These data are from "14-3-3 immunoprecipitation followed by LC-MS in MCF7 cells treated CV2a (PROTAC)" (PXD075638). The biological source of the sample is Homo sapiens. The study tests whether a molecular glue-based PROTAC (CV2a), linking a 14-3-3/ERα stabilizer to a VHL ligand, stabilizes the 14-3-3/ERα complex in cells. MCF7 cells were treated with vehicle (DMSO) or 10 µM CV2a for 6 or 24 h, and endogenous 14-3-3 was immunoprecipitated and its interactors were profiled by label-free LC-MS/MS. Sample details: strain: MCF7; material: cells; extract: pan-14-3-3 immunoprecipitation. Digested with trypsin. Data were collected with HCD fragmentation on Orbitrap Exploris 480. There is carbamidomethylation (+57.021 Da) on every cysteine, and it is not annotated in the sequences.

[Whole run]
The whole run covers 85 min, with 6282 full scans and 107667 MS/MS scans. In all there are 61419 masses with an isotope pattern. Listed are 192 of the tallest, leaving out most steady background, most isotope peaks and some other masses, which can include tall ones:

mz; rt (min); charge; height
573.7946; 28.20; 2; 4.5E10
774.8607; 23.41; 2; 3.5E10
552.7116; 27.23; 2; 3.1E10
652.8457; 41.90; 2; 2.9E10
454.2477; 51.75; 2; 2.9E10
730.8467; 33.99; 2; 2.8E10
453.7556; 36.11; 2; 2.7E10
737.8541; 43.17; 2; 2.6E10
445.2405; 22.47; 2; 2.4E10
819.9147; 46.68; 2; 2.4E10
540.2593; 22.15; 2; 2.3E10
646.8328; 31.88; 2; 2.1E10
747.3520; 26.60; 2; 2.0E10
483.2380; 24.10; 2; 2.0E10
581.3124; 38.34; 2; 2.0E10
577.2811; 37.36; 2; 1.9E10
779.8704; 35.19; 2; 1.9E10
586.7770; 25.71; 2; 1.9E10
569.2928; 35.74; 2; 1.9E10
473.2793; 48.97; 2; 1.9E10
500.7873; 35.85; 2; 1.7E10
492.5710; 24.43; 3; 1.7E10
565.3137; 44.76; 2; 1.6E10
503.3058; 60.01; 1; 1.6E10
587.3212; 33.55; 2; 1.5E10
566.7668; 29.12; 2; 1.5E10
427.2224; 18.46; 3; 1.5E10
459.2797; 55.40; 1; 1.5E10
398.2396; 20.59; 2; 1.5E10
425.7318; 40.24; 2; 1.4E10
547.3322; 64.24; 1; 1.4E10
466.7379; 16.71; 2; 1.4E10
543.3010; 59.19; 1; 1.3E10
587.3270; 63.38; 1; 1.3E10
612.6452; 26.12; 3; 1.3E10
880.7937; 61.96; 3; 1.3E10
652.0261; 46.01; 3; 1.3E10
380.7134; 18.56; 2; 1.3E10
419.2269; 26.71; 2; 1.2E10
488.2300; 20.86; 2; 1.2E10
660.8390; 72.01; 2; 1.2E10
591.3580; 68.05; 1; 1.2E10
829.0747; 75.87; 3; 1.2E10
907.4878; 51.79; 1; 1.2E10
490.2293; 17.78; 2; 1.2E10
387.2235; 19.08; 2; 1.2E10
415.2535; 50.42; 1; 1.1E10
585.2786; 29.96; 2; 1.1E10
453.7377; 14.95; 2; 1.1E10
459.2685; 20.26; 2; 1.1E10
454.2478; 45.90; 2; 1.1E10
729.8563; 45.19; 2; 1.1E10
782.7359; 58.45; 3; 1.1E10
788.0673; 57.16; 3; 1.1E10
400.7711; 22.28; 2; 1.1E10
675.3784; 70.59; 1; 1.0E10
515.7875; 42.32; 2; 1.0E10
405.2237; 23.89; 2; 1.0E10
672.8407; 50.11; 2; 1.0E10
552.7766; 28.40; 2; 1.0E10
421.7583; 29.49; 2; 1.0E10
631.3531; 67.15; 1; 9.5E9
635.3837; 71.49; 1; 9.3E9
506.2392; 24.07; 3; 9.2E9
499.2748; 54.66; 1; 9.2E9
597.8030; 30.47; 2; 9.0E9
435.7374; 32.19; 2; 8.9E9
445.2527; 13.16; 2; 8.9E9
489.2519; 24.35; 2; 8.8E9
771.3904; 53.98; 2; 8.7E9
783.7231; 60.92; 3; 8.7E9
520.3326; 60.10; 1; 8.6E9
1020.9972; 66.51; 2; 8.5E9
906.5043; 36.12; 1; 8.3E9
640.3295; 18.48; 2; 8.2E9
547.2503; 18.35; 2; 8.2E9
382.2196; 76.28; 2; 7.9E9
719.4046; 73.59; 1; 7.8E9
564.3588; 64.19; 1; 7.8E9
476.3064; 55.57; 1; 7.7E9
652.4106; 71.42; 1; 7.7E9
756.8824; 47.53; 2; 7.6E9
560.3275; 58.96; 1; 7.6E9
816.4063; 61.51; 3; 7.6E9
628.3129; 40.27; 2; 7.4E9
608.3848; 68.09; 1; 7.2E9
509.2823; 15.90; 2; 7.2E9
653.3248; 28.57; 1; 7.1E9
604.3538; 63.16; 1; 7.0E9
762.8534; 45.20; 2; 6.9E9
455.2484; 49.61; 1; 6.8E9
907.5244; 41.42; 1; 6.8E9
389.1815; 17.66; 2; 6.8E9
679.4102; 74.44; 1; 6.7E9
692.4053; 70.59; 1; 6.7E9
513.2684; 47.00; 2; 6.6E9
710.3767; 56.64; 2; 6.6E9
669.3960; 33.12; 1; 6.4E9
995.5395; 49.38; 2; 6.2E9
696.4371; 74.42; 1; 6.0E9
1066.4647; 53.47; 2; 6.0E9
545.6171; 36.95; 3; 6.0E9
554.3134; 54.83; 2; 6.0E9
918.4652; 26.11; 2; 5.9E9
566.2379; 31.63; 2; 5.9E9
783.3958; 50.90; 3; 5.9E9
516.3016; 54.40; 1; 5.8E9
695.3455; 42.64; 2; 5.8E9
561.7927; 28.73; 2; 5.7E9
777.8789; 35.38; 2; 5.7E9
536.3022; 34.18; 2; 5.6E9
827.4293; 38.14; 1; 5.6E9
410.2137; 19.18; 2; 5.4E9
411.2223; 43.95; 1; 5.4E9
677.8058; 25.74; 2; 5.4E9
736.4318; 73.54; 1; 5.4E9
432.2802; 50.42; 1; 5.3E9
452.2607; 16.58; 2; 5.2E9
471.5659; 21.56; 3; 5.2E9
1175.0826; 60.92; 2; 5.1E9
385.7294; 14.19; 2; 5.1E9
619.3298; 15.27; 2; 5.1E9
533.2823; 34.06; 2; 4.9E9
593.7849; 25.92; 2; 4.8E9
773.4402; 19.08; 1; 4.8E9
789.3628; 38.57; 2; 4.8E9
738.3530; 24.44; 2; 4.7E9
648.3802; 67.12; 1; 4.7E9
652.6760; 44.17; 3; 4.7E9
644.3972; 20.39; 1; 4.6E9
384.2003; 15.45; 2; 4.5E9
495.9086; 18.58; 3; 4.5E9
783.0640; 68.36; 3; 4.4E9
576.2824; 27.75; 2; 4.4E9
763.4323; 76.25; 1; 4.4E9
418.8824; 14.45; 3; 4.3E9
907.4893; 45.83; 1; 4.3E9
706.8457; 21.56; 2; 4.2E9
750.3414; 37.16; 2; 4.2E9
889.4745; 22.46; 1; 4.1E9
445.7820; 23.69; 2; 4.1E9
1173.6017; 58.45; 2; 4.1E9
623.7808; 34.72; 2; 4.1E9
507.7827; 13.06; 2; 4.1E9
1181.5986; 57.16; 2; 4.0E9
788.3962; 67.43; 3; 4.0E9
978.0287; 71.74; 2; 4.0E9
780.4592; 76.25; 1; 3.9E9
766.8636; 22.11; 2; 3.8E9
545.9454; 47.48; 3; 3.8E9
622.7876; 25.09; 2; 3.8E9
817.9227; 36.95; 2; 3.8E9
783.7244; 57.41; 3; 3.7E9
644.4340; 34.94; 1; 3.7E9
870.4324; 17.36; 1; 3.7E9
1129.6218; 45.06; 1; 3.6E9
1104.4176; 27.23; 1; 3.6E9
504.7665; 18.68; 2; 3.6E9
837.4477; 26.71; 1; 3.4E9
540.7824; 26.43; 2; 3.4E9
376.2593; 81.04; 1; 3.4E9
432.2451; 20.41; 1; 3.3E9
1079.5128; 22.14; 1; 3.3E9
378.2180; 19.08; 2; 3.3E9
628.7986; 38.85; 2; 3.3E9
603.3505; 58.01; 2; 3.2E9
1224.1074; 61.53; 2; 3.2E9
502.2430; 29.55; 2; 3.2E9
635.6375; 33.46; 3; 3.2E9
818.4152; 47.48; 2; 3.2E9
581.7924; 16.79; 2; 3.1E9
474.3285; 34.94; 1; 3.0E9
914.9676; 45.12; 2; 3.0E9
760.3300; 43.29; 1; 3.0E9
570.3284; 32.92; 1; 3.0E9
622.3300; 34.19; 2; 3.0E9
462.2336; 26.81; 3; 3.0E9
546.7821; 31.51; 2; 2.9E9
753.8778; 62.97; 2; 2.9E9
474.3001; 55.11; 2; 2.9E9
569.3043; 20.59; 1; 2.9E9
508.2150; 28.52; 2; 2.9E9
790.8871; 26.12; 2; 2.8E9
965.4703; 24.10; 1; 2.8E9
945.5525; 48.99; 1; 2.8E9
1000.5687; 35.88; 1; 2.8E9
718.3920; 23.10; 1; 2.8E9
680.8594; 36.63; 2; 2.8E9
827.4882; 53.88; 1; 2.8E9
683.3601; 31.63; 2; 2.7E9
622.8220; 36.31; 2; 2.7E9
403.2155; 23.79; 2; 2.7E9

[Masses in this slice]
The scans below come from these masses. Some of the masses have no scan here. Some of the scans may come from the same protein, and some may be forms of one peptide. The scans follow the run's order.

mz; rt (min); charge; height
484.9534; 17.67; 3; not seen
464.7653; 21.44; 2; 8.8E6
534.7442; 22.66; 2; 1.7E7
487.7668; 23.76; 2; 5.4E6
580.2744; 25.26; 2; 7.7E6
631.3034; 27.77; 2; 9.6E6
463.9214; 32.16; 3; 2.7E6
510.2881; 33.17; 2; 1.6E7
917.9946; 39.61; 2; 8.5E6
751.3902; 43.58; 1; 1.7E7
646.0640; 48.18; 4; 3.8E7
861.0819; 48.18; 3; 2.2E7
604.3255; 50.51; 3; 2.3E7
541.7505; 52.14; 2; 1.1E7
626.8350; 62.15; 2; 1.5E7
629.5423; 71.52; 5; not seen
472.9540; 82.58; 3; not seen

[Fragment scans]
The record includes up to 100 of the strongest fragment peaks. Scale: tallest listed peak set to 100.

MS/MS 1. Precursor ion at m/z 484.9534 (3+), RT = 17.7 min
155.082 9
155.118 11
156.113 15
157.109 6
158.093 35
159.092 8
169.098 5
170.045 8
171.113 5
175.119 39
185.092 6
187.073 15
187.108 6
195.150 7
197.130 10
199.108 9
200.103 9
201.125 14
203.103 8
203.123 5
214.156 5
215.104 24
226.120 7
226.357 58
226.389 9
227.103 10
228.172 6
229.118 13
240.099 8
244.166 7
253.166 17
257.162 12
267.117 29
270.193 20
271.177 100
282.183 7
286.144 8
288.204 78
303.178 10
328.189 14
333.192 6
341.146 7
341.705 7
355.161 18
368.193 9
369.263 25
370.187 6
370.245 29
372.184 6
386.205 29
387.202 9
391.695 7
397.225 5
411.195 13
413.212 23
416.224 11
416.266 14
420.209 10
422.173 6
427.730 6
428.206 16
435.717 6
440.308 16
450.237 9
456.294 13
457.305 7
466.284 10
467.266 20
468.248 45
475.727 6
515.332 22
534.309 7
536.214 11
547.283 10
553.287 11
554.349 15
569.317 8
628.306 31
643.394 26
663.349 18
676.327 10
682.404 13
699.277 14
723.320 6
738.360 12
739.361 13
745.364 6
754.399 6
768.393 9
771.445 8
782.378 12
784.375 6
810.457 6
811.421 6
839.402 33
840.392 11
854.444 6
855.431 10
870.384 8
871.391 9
Match: RVIANQQQVLQR [99%]
Source protein: Prostate tumor-overexpressed gene 1 protein (PTOV1, Q86YD1)
Labelled peaks: 157.11: y1-H2O, 158.09: y1-NH3, 175.12: y1, 303.18: y2, 333.19: b6-NH3++, 341.71: b6++, 369.26: b3, 397.23: b7-NH3++, 416.27: y3, 515.33: y4, 554.35: b5, 643.39: y5, 682.40: b6, 771.45: y6, 810.46: b7

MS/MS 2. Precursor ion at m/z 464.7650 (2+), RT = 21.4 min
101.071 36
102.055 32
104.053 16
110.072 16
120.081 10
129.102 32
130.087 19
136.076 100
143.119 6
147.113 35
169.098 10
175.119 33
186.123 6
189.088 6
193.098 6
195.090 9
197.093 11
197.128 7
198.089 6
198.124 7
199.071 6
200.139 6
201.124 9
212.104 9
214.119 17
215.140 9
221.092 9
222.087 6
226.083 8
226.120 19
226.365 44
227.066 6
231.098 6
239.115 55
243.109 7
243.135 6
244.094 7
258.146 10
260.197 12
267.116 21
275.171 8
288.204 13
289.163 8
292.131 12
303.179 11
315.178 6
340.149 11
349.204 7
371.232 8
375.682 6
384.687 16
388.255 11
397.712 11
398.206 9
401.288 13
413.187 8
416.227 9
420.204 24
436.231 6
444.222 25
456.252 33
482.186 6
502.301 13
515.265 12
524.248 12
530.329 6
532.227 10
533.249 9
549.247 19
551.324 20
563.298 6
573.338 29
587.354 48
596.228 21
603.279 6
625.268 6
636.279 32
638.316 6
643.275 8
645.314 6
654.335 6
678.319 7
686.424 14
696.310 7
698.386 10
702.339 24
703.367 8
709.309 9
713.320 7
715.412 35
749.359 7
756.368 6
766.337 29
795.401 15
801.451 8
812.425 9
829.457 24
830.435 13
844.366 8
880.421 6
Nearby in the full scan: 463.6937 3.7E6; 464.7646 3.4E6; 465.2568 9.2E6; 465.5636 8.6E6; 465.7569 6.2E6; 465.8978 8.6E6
Match: VNQGEILR [99%]
Source protein: Prostate tumor-overexpressed gene 1 protein (PTOV1, Q86YD1)
Labelled peaks: 101.07: immonium Q, 102.06: immonium E, 175.12: y1, 186.12: a2, 197.09: b2-NH3, 214.12: b2, 288.20: y2, 349.20: y6-H2O++, 401.29: y3, 456.25: precursor-NH3++, 530.33: y4, 587.35: y5, 698.39: y6-NH3, 715.41: y6, 812.43: y7-NH3, 829.46: y7

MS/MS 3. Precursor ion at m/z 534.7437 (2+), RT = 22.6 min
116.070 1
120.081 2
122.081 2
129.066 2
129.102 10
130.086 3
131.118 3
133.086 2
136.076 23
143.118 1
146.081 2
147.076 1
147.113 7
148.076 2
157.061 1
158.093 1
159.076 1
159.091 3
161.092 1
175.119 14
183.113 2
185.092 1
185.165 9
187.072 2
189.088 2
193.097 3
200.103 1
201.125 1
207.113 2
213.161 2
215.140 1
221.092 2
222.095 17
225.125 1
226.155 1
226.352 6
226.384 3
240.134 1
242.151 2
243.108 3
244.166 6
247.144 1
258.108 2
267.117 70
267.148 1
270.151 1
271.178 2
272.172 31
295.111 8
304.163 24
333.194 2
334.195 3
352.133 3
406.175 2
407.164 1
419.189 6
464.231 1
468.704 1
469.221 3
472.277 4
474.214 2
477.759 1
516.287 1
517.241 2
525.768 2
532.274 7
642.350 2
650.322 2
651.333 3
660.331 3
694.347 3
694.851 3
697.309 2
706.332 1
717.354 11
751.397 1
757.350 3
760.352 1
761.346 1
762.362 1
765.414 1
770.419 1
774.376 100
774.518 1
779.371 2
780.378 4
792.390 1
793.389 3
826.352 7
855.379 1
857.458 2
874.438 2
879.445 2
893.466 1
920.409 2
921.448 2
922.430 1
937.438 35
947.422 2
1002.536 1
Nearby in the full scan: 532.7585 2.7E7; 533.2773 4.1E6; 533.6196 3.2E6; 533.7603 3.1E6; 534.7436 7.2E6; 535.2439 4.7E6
Match: MYGGQIDER [99%]
Source protein: Serine/threonine-protein kinase SIK3 (SIK3, Q9Y2K2)
Labelled peaks: 136.08: immonium Y, 158.09: y1-NH3, 175.12: y1, 193.10: internal-YG-CO, 221.09: internal-YG, 242.15: internal-QI, 243.11: internal-GGQ, 267.12: a2, 295.11: b2, 304.16: y2, 352.13: b3, 406.18: internal-YGGQ, 419.19: y3, 469.22: y8++, 532.27: y4, 660.33: y5, 717.35: y6, 757.35: y7-NH3, 774.38: y7, 920.41: y8-NH3, 937.44: y8

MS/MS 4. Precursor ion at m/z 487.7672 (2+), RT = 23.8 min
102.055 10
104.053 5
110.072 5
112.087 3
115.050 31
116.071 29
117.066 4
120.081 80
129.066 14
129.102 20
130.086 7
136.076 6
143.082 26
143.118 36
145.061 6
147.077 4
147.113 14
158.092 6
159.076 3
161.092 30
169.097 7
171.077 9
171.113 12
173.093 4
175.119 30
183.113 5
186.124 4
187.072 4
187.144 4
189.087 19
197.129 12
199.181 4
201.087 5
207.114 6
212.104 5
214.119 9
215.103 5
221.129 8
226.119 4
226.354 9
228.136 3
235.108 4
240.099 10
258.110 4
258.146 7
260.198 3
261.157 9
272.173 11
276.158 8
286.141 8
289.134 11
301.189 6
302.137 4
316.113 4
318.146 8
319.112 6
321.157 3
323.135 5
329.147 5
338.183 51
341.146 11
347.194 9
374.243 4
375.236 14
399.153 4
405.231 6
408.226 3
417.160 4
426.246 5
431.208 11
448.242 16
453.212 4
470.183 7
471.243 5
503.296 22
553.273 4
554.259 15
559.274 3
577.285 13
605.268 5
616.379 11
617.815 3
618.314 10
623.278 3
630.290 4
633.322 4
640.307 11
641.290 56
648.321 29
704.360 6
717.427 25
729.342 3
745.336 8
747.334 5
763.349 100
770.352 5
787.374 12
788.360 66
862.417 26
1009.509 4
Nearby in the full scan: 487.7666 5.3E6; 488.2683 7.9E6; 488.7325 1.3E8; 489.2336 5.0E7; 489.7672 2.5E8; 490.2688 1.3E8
Match: EQTLQSLR [90%]
Source protein: Serine/threonine-protein kinase SIK3 (SIK3, Q9Y2K2)
Labelled peaks: 102.06: a1, 112.09: immonium R-NH3, 158.09: y1-NH3, 175.12: y1, 240.10: b2-H2O, 258.11: b2, 341.15: b3-H2O, 375.24: y3, 503.30: y4, 616.38: y5, 717.43: y6

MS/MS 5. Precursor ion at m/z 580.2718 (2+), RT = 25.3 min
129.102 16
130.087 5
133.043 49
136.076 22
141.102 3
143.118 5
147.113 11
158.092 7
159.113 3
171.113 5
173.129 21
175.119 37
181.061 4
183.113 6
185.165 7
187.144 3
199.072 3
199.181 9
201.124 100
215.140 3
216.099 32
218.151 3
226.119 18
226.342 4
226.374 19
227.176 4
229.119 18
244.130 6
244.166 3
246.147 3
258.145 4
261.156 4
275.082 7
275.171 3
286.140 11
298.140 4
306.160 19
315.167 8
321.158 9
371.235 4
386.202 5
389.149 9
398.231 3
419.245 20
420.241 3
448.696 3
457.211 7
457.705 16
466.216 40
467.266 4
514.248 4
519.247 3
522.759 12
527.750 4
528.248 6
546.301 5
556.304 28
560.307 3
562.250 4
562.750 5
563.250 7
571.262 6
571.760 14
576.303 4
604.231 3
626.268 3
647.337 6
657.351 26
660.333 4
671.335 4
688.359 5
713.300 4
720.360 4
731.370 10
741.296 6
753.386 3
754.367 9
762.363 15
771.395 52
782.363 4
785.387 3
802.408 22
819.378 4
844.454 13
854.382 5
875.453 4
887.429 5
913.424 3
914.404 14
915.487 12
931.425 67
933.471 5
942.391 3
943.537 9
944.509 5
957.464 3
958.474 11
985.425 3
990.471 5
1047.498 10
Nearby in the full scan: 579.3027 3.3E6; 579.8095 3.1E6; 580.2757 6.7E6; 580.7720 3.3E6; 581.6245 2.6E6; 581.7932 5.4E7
Match: DLCNTHLMR [99%]
Source protein: DNA-dependent protein kinase catalytic subunit (PRKDC, P78527)
Labelled peaks: 133.04: immonium C(cam), 158.09: y1-NH3, 175.12: y1, 201.12: a2, 216.10: internal-NT, 229.12: b2, 275.08: internal-CN, 306.16: y2, 386.20: y6++, 389.15: b3, 419.25: y3, 457.21: y7-H2O++, 457.71: y7-NH3++, 466.22: y7++, 514.25: y8-NH3++, 522.76: y8++, 556.30: y4, 571.26: precursor-H2O++, 571.76: precursor-NH3++, 657.35: y5, 713.30: a6, 741.30: b6, 753.39: y6-H2O, 754.37: y6-NH3, 771.40: y6, 854.38: b7, 914.40: y7-NH3, 931.43: y7, 985.43: b8
Apparently also in the isolation window: LGDIDAATEQK/2 at m/z 580.79, with 147.11: y1, 171.11: b2, 275.17: y2, 286.14: b3, 576.30: y5, 647.34: y6, 762.36: y7, 875.45: y8, 990.47: y9, 1047.50: y10

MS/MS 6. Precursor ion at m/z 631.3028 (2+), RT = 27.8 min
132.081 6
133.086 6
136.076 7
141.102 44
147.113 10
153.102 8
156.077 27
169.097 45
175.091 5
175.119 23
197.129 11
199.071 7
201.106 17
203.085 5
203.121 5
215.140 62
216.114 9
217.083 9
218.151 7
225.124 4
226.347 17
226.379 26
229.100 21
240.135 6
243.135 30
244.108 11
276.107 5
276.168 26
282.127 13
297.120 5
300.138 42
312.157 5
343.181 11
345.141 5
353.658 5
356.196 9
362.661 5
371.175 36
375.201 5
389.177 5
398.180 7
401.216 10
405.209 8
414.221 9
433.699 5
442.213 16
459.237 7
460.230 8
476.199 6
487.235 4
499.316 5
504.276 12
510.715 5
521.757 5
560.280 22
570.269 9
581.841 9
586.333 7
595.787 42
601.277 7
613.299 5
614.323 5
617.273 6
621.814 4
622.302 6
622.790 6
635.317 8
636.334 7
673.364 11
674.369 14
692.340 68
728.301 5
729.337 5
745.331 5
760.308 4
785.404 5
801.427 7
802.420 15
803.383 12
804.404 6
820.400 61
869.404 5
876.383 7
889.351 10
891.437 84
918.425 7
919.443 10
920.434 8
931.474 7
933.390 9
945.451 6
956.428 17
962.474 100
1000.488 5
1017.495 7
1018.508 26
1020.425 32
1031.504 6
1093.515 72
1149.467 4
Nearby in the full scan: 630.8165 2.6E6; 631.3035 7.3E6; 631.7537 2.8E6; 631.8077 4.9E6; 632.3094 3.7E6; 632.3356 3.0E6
Match: APMAAQGMVETR [99%]
Source protein: Guanine nucleotide-binding protein subunit alpha-13 (GNA13, Q14344)
Labelled peaks: 141.10: a2, 169.10: b2, 175.09: internal-MA-CO, 175.12: y1, 201.11: internal-PM-CO, 203.09: internal-MA, 229.10: internal-PM, 276.17: y2, 282.13: b3-H2O, 300.14: b3, 343.18: a4, 371.18: b4, 405.21: y3, 442.21: b5, 504.28: y4, 570.27: b6, 595.79: y11++, 622.30: precursor-H2O++, 622.79: precursor-NH3++, 635.32: y5, 692.34: y6, 820.40: y7, 891.44: y8, 945.45: y9-NH3, 962.47: y9, 1093.52: y10
Apparently also in the isolation window: ELSEQLGQAER/2 at m/z 630.32, with 243.14: b2, 375.20: y3, 560.28: y5, 673.36: y6, 801.43: y7, 1017.50: y9

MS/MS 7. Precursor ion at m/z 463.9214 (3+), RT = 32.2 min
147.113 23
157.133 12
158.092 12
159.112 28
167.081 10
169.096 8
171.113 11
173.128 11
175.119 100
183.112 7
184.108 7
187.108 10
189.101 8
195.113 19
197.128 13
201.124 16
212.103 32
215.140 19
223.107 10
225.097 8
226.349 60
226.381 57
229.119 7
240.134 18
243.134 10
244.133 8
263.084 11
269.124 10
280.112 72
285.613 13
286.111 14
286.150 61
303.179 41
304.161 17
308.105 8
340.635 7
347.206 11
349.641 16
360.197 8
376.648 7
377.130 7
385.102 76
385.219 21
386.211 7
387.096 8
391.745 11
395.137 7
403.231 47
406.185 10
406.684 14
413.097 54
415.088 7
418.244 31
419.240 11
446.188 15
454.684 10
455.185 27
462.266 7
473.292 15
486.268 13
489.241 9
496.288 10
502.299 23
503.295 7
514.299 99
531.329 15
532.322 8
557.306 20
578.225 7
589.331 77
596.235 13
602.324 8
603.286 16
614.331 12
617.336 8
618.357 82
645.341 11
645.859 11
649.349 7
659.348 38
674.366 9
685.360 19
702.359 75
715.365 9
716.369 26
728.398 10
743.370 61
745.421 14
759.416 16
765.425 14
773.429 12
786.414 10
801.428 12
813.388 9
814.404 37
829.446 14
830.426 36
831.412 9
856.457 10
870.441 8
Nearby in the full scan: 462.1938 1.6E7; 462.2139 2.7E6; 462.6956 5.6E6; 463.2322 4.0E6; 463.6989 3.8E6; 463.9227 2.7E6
Match: ERVPYGVSVVER [99%]
Source protein: Protein FAM110A (FAM110A, Q9BQ89)
Labelled peaks: 158.09: y1-NH3, 175.12: y1, 184.11: b3-H2O++, 269.12: b2-NH3, 286.15: b2, 304.16: y2, 385.22: b3, 403.23: y3, 502.30: y4, 589.33: y5, 645.34: b5, 674.37: a6, 702.36: b6, 728.40: y7-NH3, 745.42: y7, 773.43: a7, 801.43: b7, 870.44: b8-H2O
Apparently also in the isolation window: CFSLAATR/2 at m/z 463.23, with 308.11: b2, 347.21: y3, 395.14: b3, 418.24: y4, 531.33: y5, 618.36: y6, 765.43: y7

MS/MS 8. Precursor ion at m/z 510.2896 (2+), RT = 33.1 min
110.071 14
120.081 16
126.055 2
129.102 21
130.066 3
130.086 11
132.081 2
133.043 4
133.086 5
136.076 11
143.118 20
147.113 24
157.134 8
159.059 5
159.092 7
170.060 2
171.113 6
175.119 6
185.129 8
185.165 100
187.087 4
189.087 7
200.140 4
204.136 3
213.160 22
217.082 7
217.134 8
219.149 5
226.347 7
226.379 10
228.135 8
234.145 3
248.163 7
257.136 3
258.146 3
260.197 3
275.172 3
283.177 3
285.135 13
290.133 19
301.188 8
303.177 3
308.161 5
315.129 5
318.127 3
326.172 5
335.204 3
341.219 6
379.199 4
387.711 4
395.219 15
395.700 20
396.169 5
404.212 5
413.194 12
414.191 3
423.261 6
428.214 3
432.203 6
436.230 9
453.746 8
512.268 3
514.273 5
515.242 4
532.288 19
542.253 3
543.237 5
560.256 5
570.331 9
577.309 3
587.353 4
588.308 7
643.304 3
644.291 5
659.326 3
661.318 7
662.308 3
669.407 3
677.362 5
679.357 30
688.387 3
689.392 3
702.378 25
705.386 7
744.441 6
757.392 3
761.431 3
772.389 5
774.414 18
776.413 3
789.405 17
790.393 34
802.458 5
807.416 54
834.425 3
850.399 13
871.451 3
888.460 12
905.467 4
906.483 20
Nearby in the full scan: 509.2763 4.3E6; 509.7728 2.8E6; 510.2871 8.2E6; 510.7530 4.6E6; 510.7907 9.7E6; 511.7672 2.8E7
Match: LVQFHFTK [99%]
Source protein: Prostate tumor-overexpressed gene 1 protein (PTOV1, Q86YD1)
Labelled peaks: 110.07: immonium H, 120.08: immonium F, 129.10: y1-H2O, 130.09: y1-NH3, 147.11: y1, 185.17: a2, 200.14: internal-VQ-CO, 213.16: b2, 228.14: internal-VQ, 248.16: y2, 285.14: internal-FH, 341.22: b3, 395.70: y6-NH3++, 404.21: y6++, 413.19: internal-QFH, 432.20: internal-FHF, 453.75: y7++, 514.27: y4-H2O, 532.29: y4, 679.36: y5, 789.41: y6-H2O, 790.39: y6-NH3, 807.42: y6, 906.48: y7

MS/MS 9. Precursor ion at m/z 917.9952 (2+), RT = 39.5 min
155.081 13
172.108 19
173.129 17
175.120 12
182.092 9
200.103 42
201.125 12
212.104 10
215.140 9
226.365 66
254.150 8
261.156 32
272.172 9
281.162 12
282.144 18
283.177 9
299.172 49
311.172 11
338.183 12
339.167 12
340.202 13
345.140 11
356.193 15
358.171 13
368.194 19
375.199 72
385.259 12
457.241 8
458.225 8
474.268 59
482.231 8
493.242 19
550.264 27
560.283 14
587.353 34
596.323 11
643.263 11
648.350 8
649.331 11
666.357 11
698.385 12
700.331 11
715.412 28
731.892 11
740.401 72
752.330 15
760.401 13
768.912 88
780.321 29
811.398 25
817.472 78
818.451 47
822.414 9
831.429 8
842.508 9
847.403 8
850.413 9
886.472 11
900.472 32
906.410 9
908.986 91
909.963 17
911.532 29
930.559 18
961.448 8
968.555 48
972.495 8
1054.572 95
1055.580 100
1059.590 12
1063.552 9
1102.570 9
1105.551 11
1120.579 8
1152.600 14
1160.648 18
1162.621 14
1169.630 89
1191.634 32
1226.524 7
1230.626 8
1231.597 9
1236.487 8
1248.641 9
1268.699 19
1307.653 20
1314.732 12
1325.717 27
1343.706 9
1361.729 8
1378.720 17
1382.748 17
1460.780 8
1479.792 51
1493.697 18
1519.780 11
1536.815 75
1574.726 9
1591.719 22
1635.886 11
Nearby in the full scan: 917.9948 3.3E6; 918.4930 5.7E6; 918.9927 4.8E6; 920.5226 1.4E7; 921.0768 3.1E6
Match: QAVGPGGVNSGPVQIVNNK [99%]
Source protein: Prostate tumor-overexpressed gene 1 protein (PTOV1, Q86YD1)
Labelled peaks: 155.08: internal-GP, 172.11: a2, 182.09: b2-H2O, 200.10: b2, 212.10: internal-GPG, 254.15: internal-VGP, 261.16: y2, 281.16: b3-H2O, 282.14: b3-NH3, 299.17: b3, 311.17: internal-VGPG, 338.18: b4-H2O, 339.17: b4-NH3, 356.19: b4, 358.17: y3-NH3, 375.20: y3, 457.24: y4-NH3, 474.27: y4, 493.24: b6-NH3, 550.26: b7-NH3, 587.35: y5, 648.35: b8-H2O, 649.33: b8-NH3, 666.36: b8, 698.39: y6-NH3, 715.41: y6, 731.89: y15-NH3++, 740.40: y15++, 760.40: y16-NH3++, 768.91: y16++, 818.45: y17++, 850.41: b10-NH3, 908.99: precursor-H2O++, 911.53: y8, 968.56: y9, 1055.58: y10, 1102.57: b13-H2O, 1120.58: b13, 1152.60: y11-NH3, 1169.63: y11, 1230.63: b14-H2O, 1248.64: b14, 1268.70: y12, 1325.72: y13, 1343.71: b15-H2O, 1361.73: b15, 1382.75: y14, 1460.78: b16, 1479.79: y15, 1519.78: y16-NH3, 1536.82: y16, 1635.89: y17

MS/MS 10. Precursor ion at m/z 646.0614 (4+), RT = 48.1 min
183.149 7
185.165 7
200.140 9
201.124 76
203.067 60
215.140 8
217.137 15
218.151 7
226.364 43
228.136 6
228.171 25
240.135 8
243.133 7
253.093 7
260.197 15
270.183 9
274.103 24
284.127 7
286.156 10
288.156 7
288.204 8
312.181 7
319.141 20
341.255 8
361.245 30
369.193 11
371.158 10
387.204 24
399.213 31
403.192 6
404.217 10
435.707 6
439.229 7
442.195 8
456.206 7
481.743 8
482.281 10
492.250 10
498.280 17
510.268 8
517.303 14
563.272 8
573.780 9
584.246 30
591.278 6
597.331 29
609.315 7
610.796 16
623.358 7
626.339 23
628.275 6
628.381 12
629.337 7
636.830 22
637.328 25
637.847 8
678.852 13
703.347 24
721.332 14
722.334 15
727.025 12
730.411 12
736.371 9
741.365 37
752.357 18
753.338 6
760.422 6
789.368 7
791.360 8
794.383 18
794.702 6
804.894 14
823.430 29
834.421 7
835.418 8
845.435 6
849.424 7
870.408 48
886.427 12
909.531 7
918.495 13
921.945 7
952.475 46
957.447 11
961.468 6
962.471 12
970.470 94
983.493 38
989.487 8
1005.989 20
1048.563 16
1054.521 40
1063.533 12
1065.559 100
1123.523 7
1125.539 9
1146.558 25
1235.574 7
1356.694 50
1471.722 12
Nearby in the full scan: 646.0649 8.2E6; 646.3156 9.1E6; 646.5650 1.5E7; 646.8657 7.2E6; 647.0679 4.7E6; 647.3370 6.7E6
Match: SISDAPAPAYHDPLYLEDQVSHR [99%]
Source protein: Receptor expression-enhancing protein 4 (REEP4, Q9H6H4)
Labelled peaks: 200.14: internal-QV-CO, 201.12: b2, 203.07: internal-SD, 215.14: internal-LE-CO, 228.14: internal-QV, 240.14: internal-APA, 243.13: internal-LE, 253.09: internal-HD, 274.10: internal-SDA, 284.13: internal-DAP, 288.16: b3, 312.18: y2, 371.16: internal-SDAP, 399.21: y3, 435.71: y7++, 456.21: b5-H2O, 492.25: y8++, 498.28: y4, 573.78: y9++, 584.25: internal-PAYHD, 609.32: y5-NH3, 626.34: y5, 678.85: y11++, 703.35: y18+++, 727.03: y19+++, 736.37: y12++, 741.37: y6, 794.38: y21+++, 804.89: y13++, 870.41: y7, 886.43: y14++, 921.95: y15++, 961.47: y16-H2O++, 970.47: y16++, 983.49: y8, 1005.99: y17++, 1054.52: y18++, 1146.56: y9, 1356.69: y11, 1471.72: y12

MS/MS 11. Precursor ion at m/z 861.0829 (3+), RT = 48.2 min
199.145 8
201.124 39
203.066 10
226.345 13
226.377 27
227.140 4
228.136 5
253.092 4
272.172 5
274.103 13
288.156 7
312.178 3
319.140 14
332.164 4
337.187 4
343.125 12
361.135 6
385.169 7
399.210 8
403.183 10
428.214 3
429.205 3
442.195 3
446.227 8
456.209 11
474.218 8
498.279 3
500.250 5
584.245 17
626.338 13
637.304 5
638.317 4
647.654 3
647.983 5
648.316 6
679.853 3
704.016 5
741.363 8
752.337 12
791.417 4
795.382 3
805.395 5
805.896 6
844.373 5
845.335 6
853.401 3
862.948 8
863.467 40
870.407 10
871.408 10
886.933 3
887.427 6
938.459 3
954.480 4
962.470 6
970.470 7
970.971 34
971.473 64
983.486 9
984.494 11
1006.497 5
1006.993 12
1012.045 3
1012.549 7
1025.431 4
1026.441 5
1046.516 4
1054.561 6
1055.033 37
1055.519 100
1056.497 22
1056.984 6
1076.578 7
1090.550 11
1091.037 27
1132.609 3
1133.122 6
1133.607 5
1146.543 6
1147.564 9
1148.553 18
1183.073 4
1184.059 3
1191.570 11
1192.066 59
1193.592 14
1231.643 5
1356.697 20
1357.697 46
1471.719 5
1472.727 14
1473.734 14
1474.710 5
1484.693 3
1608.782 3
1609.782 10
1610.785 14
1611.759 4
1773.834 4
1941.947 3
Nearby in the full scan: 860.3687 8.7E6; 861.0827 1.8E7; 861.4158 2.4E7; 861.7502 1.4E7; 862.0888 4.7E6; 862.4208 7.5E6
The same neutral mass as scan 10, at another charge and at about the same time. Shared peaks include that scan's y4, y5, y6, y7, y8, y11, y12 and y16++.
Match: SISDAPAPAYHDPLYLEDQVSHR [99%]
Source protein: Receptor expression-enhancing protein 4 (REEP4, Q9H6H4)
Labelled peaks: 201.12: b2, 288.16: b3, 312.18: y2, 385.17: b4-H2O, 399.21: y3, 403.18: b4, 446.23: a5, 456.21: b5-H2O, 474.22: b5, 498.28: y4, 626.34: y5, 741.36: y6, 870.41: y7, 871.41: y7 13C, 970.47: y16++, 983.49: y8, 984.49: y8 13C, 1356.70: y11, 1471.72: y12, 1608.78: y13

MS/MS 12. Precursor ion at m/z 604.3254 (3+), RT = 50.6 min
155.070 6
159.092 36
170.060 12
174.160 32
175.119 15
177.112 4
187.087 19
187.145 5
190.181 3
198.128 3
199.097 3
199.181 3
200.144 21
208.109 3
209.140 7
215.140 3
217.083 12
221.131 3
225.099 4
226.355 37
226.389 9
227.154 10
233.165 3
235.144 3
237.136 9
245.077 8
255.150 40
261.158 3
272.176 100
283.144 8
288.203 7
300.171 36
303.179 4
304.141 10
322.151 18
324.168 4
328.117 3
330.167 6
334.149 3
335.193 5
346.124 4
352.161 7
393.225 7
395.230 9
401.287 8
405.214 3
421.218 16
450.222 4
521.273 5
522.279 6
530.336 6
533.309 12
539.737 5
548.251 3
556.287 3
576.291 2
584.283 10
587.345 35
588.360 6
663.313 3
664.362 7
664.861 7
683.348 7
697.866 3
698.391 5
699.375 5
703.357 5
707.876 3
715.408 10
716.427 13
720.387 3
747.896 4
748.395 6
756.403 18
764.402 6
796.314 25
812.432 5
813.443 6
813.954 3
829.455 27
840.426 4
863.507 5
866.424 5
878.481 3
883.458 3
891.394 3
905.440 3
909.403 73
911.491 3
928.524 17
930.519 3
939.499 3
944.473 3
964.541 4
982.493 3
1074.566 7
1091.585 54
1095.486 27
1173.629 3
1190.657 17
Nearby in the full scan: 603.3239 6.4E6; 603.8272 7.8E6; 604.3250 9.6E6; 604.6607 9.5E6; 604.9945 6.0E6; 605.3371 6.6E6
Against scan 2, the neutral mass is about 882.44 Da heavier. The peaks in common include that scan's y1, y2, y3, y4, y5, y6 and y7.
Match: WLPSHVYVNQGEILR [99%]
Source protein: Prostate tumor-overexpressed gene 1 protein (PTOV1, Q86YD1)
Labelled peaks: 159.09: immonium W, 175.12: y1, 209.14: internal-HV-CO, 225.10: internal-SH, 237.14: internal-HV, 272.18: a2, 288.20: y2, 300.17: b2, 304.14: internal-PSH-H2O, 322.15: internal-PSH, 324.17: internal-SHV, 401.29: y3, 421.22: internal-PSHV, 530.34: y4, 584.28: internal-PSHVY, 587.35: y5, 664.36: y11++, 664.86: y11++ 13C, 683.35: internal-PSHVYV, 698.39: y6-NH3, 707.88: y12++, 715.41: y6, 720.39: b6, 747.90: y13-NH3++, 748.40: y13-NH3++ 13C, 756.40: y13++, 812.43: y7-NH3, 829.46: y7, 883.46: b7, 911.49: y8-NH3, 928.52: y8, 1074.57: y9-NH3, 1091.59: y9, 1173.63: y10-NH3, 1190.66: y10

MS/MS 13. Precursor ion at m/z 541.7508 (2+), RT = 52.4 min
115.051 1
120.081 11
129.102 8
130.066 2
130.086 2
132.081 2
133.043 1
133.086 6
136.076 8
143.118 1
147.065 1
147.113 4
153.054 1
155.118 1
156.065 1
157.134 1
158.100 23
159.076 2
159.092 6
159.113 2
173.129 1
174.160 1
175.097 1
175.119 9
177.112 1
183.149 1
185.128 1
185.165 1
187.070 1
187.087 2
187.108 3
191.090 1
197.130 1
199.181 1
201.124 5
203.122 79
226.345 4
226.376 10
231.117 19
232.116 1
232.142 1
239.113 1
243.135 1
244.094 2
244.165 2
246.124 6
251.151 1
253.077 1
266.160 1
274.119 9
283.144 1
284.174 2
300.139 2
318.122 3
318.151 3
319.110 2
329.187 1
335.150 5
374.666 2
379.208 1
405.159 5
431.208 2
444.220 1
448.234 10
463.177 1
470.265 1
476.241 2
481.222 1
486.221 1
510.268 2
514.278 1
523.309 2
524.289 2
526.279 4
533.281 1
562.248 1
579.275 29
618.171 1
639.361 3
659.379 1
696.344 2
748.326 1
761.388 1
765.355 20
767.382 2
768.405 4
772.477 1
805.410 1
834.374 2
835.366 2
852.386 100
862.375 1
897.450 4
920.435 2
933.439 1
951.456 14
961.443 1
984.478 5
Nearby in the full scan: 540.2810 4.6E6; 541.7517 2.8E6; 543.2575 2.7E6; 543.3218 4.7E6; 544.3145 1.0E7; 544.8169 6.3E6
Match: MVSWMICR [99%]
Source protein: Receptor expression-enhancing protein 4 (REEP4, Q9H6H4)
Labelled peaks: 133.04: immonium C(cam), 159.09: immonium W, 159.11: internal-VS-CO, 175.12: y1, 187.11: internal-VS, 203.12: a2, 231.12: b2, 246.12: internal-SW-CO, 274.12: internal-SW, 300.14: b3-H2O, 318.12: y2-NH3, 318.15: b3, 335.15: y2, 374.67: y5-NH3++, 405.16: internal-SWM, 431.21: y3-NH3, 448.23: y3, 486.22: b4-H2O, 562.25: y4-NH3, 579.28: y4, 748.33: y5-NH3, 765.36: y5, 834.37: y6-H2O, 835.37: y6-NH3, 852.39: y6, 933.44: y7-H2O, 951.46: y7

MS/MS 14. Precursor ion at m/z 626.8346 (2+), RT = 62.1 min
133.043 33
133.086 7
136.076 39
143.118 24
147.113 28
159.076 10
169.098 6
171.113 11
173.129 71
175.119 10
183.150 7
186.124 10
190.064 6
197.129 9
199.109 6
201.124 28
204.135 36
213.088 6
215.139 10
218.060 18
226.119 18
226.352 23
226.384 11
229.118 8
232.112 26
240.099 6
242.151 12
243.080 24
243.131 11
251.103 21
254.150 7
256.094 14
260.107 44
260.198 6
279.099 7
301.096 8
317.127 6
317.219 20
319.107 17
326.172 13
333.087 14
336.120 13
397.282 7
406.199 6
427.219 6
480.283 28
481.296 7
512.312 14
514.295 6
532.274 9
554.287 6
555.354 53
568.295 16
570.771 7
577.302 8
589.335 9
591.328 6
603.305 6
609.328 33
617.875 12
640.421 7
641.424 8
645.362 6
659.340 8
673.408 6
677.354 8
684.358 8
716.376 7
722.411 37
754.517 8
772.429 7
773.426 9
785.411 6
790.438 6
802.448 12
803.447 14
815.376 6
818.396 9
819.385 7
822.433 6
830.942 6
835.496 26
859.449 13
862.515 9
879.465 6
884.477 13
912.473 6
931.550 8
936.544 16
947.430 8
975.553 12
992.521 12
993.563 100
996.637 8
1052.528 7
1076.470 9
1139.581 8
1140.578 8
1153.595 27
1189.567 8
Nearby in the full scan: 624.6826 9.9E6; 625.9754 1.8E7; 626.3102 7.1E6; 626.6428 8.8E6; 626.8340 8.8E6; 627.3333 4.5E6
Match: VCGTLLEYLGK [99%]
Source protein: SPRY domain-containing protein 3 (SPRYD3, Q8NCJ5)
Labelled peaks: 133.04: immonium C(cam), 136.08: immonium Y, 147.11: y1, 186.12: y2-H2O, 204.14: y2, 232.11: a2, 260.11: b2, 301.10: internal-CGT-H2O, 317.13: b3, 317.22: y3, 319.11: internal-CGT, 406.20: internal-LEY, 480.28: y4, 568.30: y10-H2O++, 577.30: y10++, 609.33: y5, 722.41: y6, 835.50: y7, 936.54: y8, 975.55: y9-H2O, 993.56: y9, 1153.60: y10

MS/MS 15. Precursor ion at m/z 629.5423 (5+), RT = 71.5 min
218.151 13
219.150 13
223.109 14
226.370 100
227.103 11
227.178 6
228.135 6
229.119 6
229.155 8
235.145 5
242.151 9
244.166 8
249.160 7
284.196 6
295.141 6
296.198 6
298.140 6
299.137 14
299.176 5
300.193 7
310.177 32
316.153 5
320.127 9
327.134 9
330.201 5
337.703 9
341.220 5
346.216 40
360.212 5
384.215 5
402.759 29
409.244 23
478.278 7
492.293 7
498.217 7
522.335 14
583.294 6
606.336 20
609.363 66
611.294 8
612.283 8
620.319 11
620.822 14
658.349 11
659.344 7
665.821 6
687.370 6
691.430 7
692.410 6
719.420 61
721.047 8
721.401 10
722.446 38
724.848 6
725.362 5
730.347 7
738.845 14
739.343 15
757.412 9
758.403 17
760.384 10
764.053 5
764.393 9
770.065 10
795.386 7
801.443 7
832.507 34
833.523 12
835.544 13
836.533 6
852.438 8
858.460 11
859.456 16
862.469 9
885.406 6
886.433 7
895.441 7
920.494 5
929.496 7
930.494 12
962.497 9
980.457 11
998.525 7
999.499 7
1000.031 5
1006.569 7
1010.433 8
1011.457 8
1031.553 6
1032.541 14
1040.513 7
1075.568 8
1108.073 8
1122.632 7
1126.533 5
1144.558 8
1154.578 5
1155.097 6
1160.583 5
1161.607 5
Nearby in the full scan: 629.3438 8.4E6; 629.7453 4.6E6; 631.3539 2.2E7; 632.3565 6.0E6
Match: AGLLHNILPSQ[+0.9840]STDLHHSVGTELLSLVYK [55%]; AGLLHNILPSQSTDLHHSVGTELLSLVYK as its M+1 isotope [40%]
Deamidation and a 13C precursor both add about 1 Da.
Source protein: DNA-dependent protein kinase catalytic subunit (PRKDC, P78527)
Labelled peaks (best match): 242.15: b3, 284.20: internal-GLL, 300.19: internal-SLV, 310.18: y2, 341.22: internal-NIL, 360.21: b7++, 409.24: y3, 478.28: internal-LLHN, 492.29: b5, 522.34: y4, 606.34: b6, 609.36: y5, 658.35: b13-H2O++, 691.43: a7, 719.42: b7, 722.45: y6, 832.51: b8, 835.54: y7, 930.49: y25+++, 1000.03: y18++, 1108.07: y20++, 1122.63: y10, 1155.10: b22++

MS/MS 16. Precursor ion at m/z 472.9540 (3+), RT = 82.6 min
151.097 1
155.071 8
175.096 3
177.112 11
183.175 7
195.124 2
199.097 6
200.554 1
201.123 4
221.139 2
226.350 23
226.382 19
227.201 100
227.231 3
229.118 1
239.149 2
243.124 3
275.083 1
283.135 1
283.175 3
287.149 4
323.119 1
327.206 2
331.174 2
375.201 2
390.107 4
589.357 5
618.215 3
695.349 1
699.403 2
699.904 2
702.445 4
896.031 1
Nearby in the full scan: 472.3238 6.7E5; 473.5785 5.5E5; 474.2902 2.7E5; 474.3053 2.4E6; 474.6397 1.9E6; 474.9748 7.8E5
Match: no reliable match

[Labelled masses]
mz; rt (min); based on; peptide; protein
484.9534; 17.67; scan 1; RVIANQQQVLQR; PTOV1
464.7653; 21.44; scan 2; VNQGEILR; PTOV1
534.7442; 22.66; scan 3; MYGGQIDER; SIK3
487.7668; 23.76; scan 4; EQTLQSLR; SIK3
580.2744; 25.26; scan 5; DLCNTHLMR; PRKDC
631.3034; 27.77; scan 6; APMAAQGMVETR; GNA13
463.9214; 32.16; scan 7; ERVPYGVSVVER; FAM110A
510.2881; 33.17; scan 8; LVQFHFTK; PTOV1
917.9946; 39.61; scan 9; QAVGPGGVNSGPVQIVNNK; PTOV1
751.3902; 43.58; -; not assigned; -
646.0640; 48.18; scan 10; SISDAPAPAYHDPLYLEDQVSHR; REEP4
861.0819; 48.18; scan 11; SISDAPAPAYHDPLYLEDQVSHR; REEP4
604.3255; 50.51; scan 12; WLPSHVYVNQGEILR; PTOV1
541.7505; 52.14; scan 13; MVSWMICR; REEP4
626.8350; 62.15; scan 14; VCGTLLEYLGK; SPRYD3
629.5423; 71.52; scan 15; AGLLHNILPSQ[+0.9840]STDLHHSVGTELLSLVYK (uncertain); PRKDC
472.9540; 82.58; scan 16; not assigned; -

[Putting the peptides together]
- Scans 1, 2, 8, 9 and 12: 5 peptides of Prostate tumor-overexpressed gene 1 protein (PTOV1, Q86YD1). These scans cover residues 238-256, 280-294, 324-331 and 392-403 of its 416 residues.
- Scans 3 and 4: 2 peptides of Serine/threonine-protein kinase SIK3 (SIK3, Q9Y2K2). These scans cover residues 361-368 and 661-669 of its 1321 residues.
- Scans 5 and 15: 2 peptides of DNA-dependent protein kinase catalytic subunit (PRKDC, P78527). These scans cover residues 1362-1370 and 1461-1489 of its 4128 residues.
- Scans 10, 11 and 13: 2 peptides of Receptor expression-enhancing protein 4 (REEP4, Q9H6H4). These scans cover residues 1-8 and 158-180 of its 257 residues.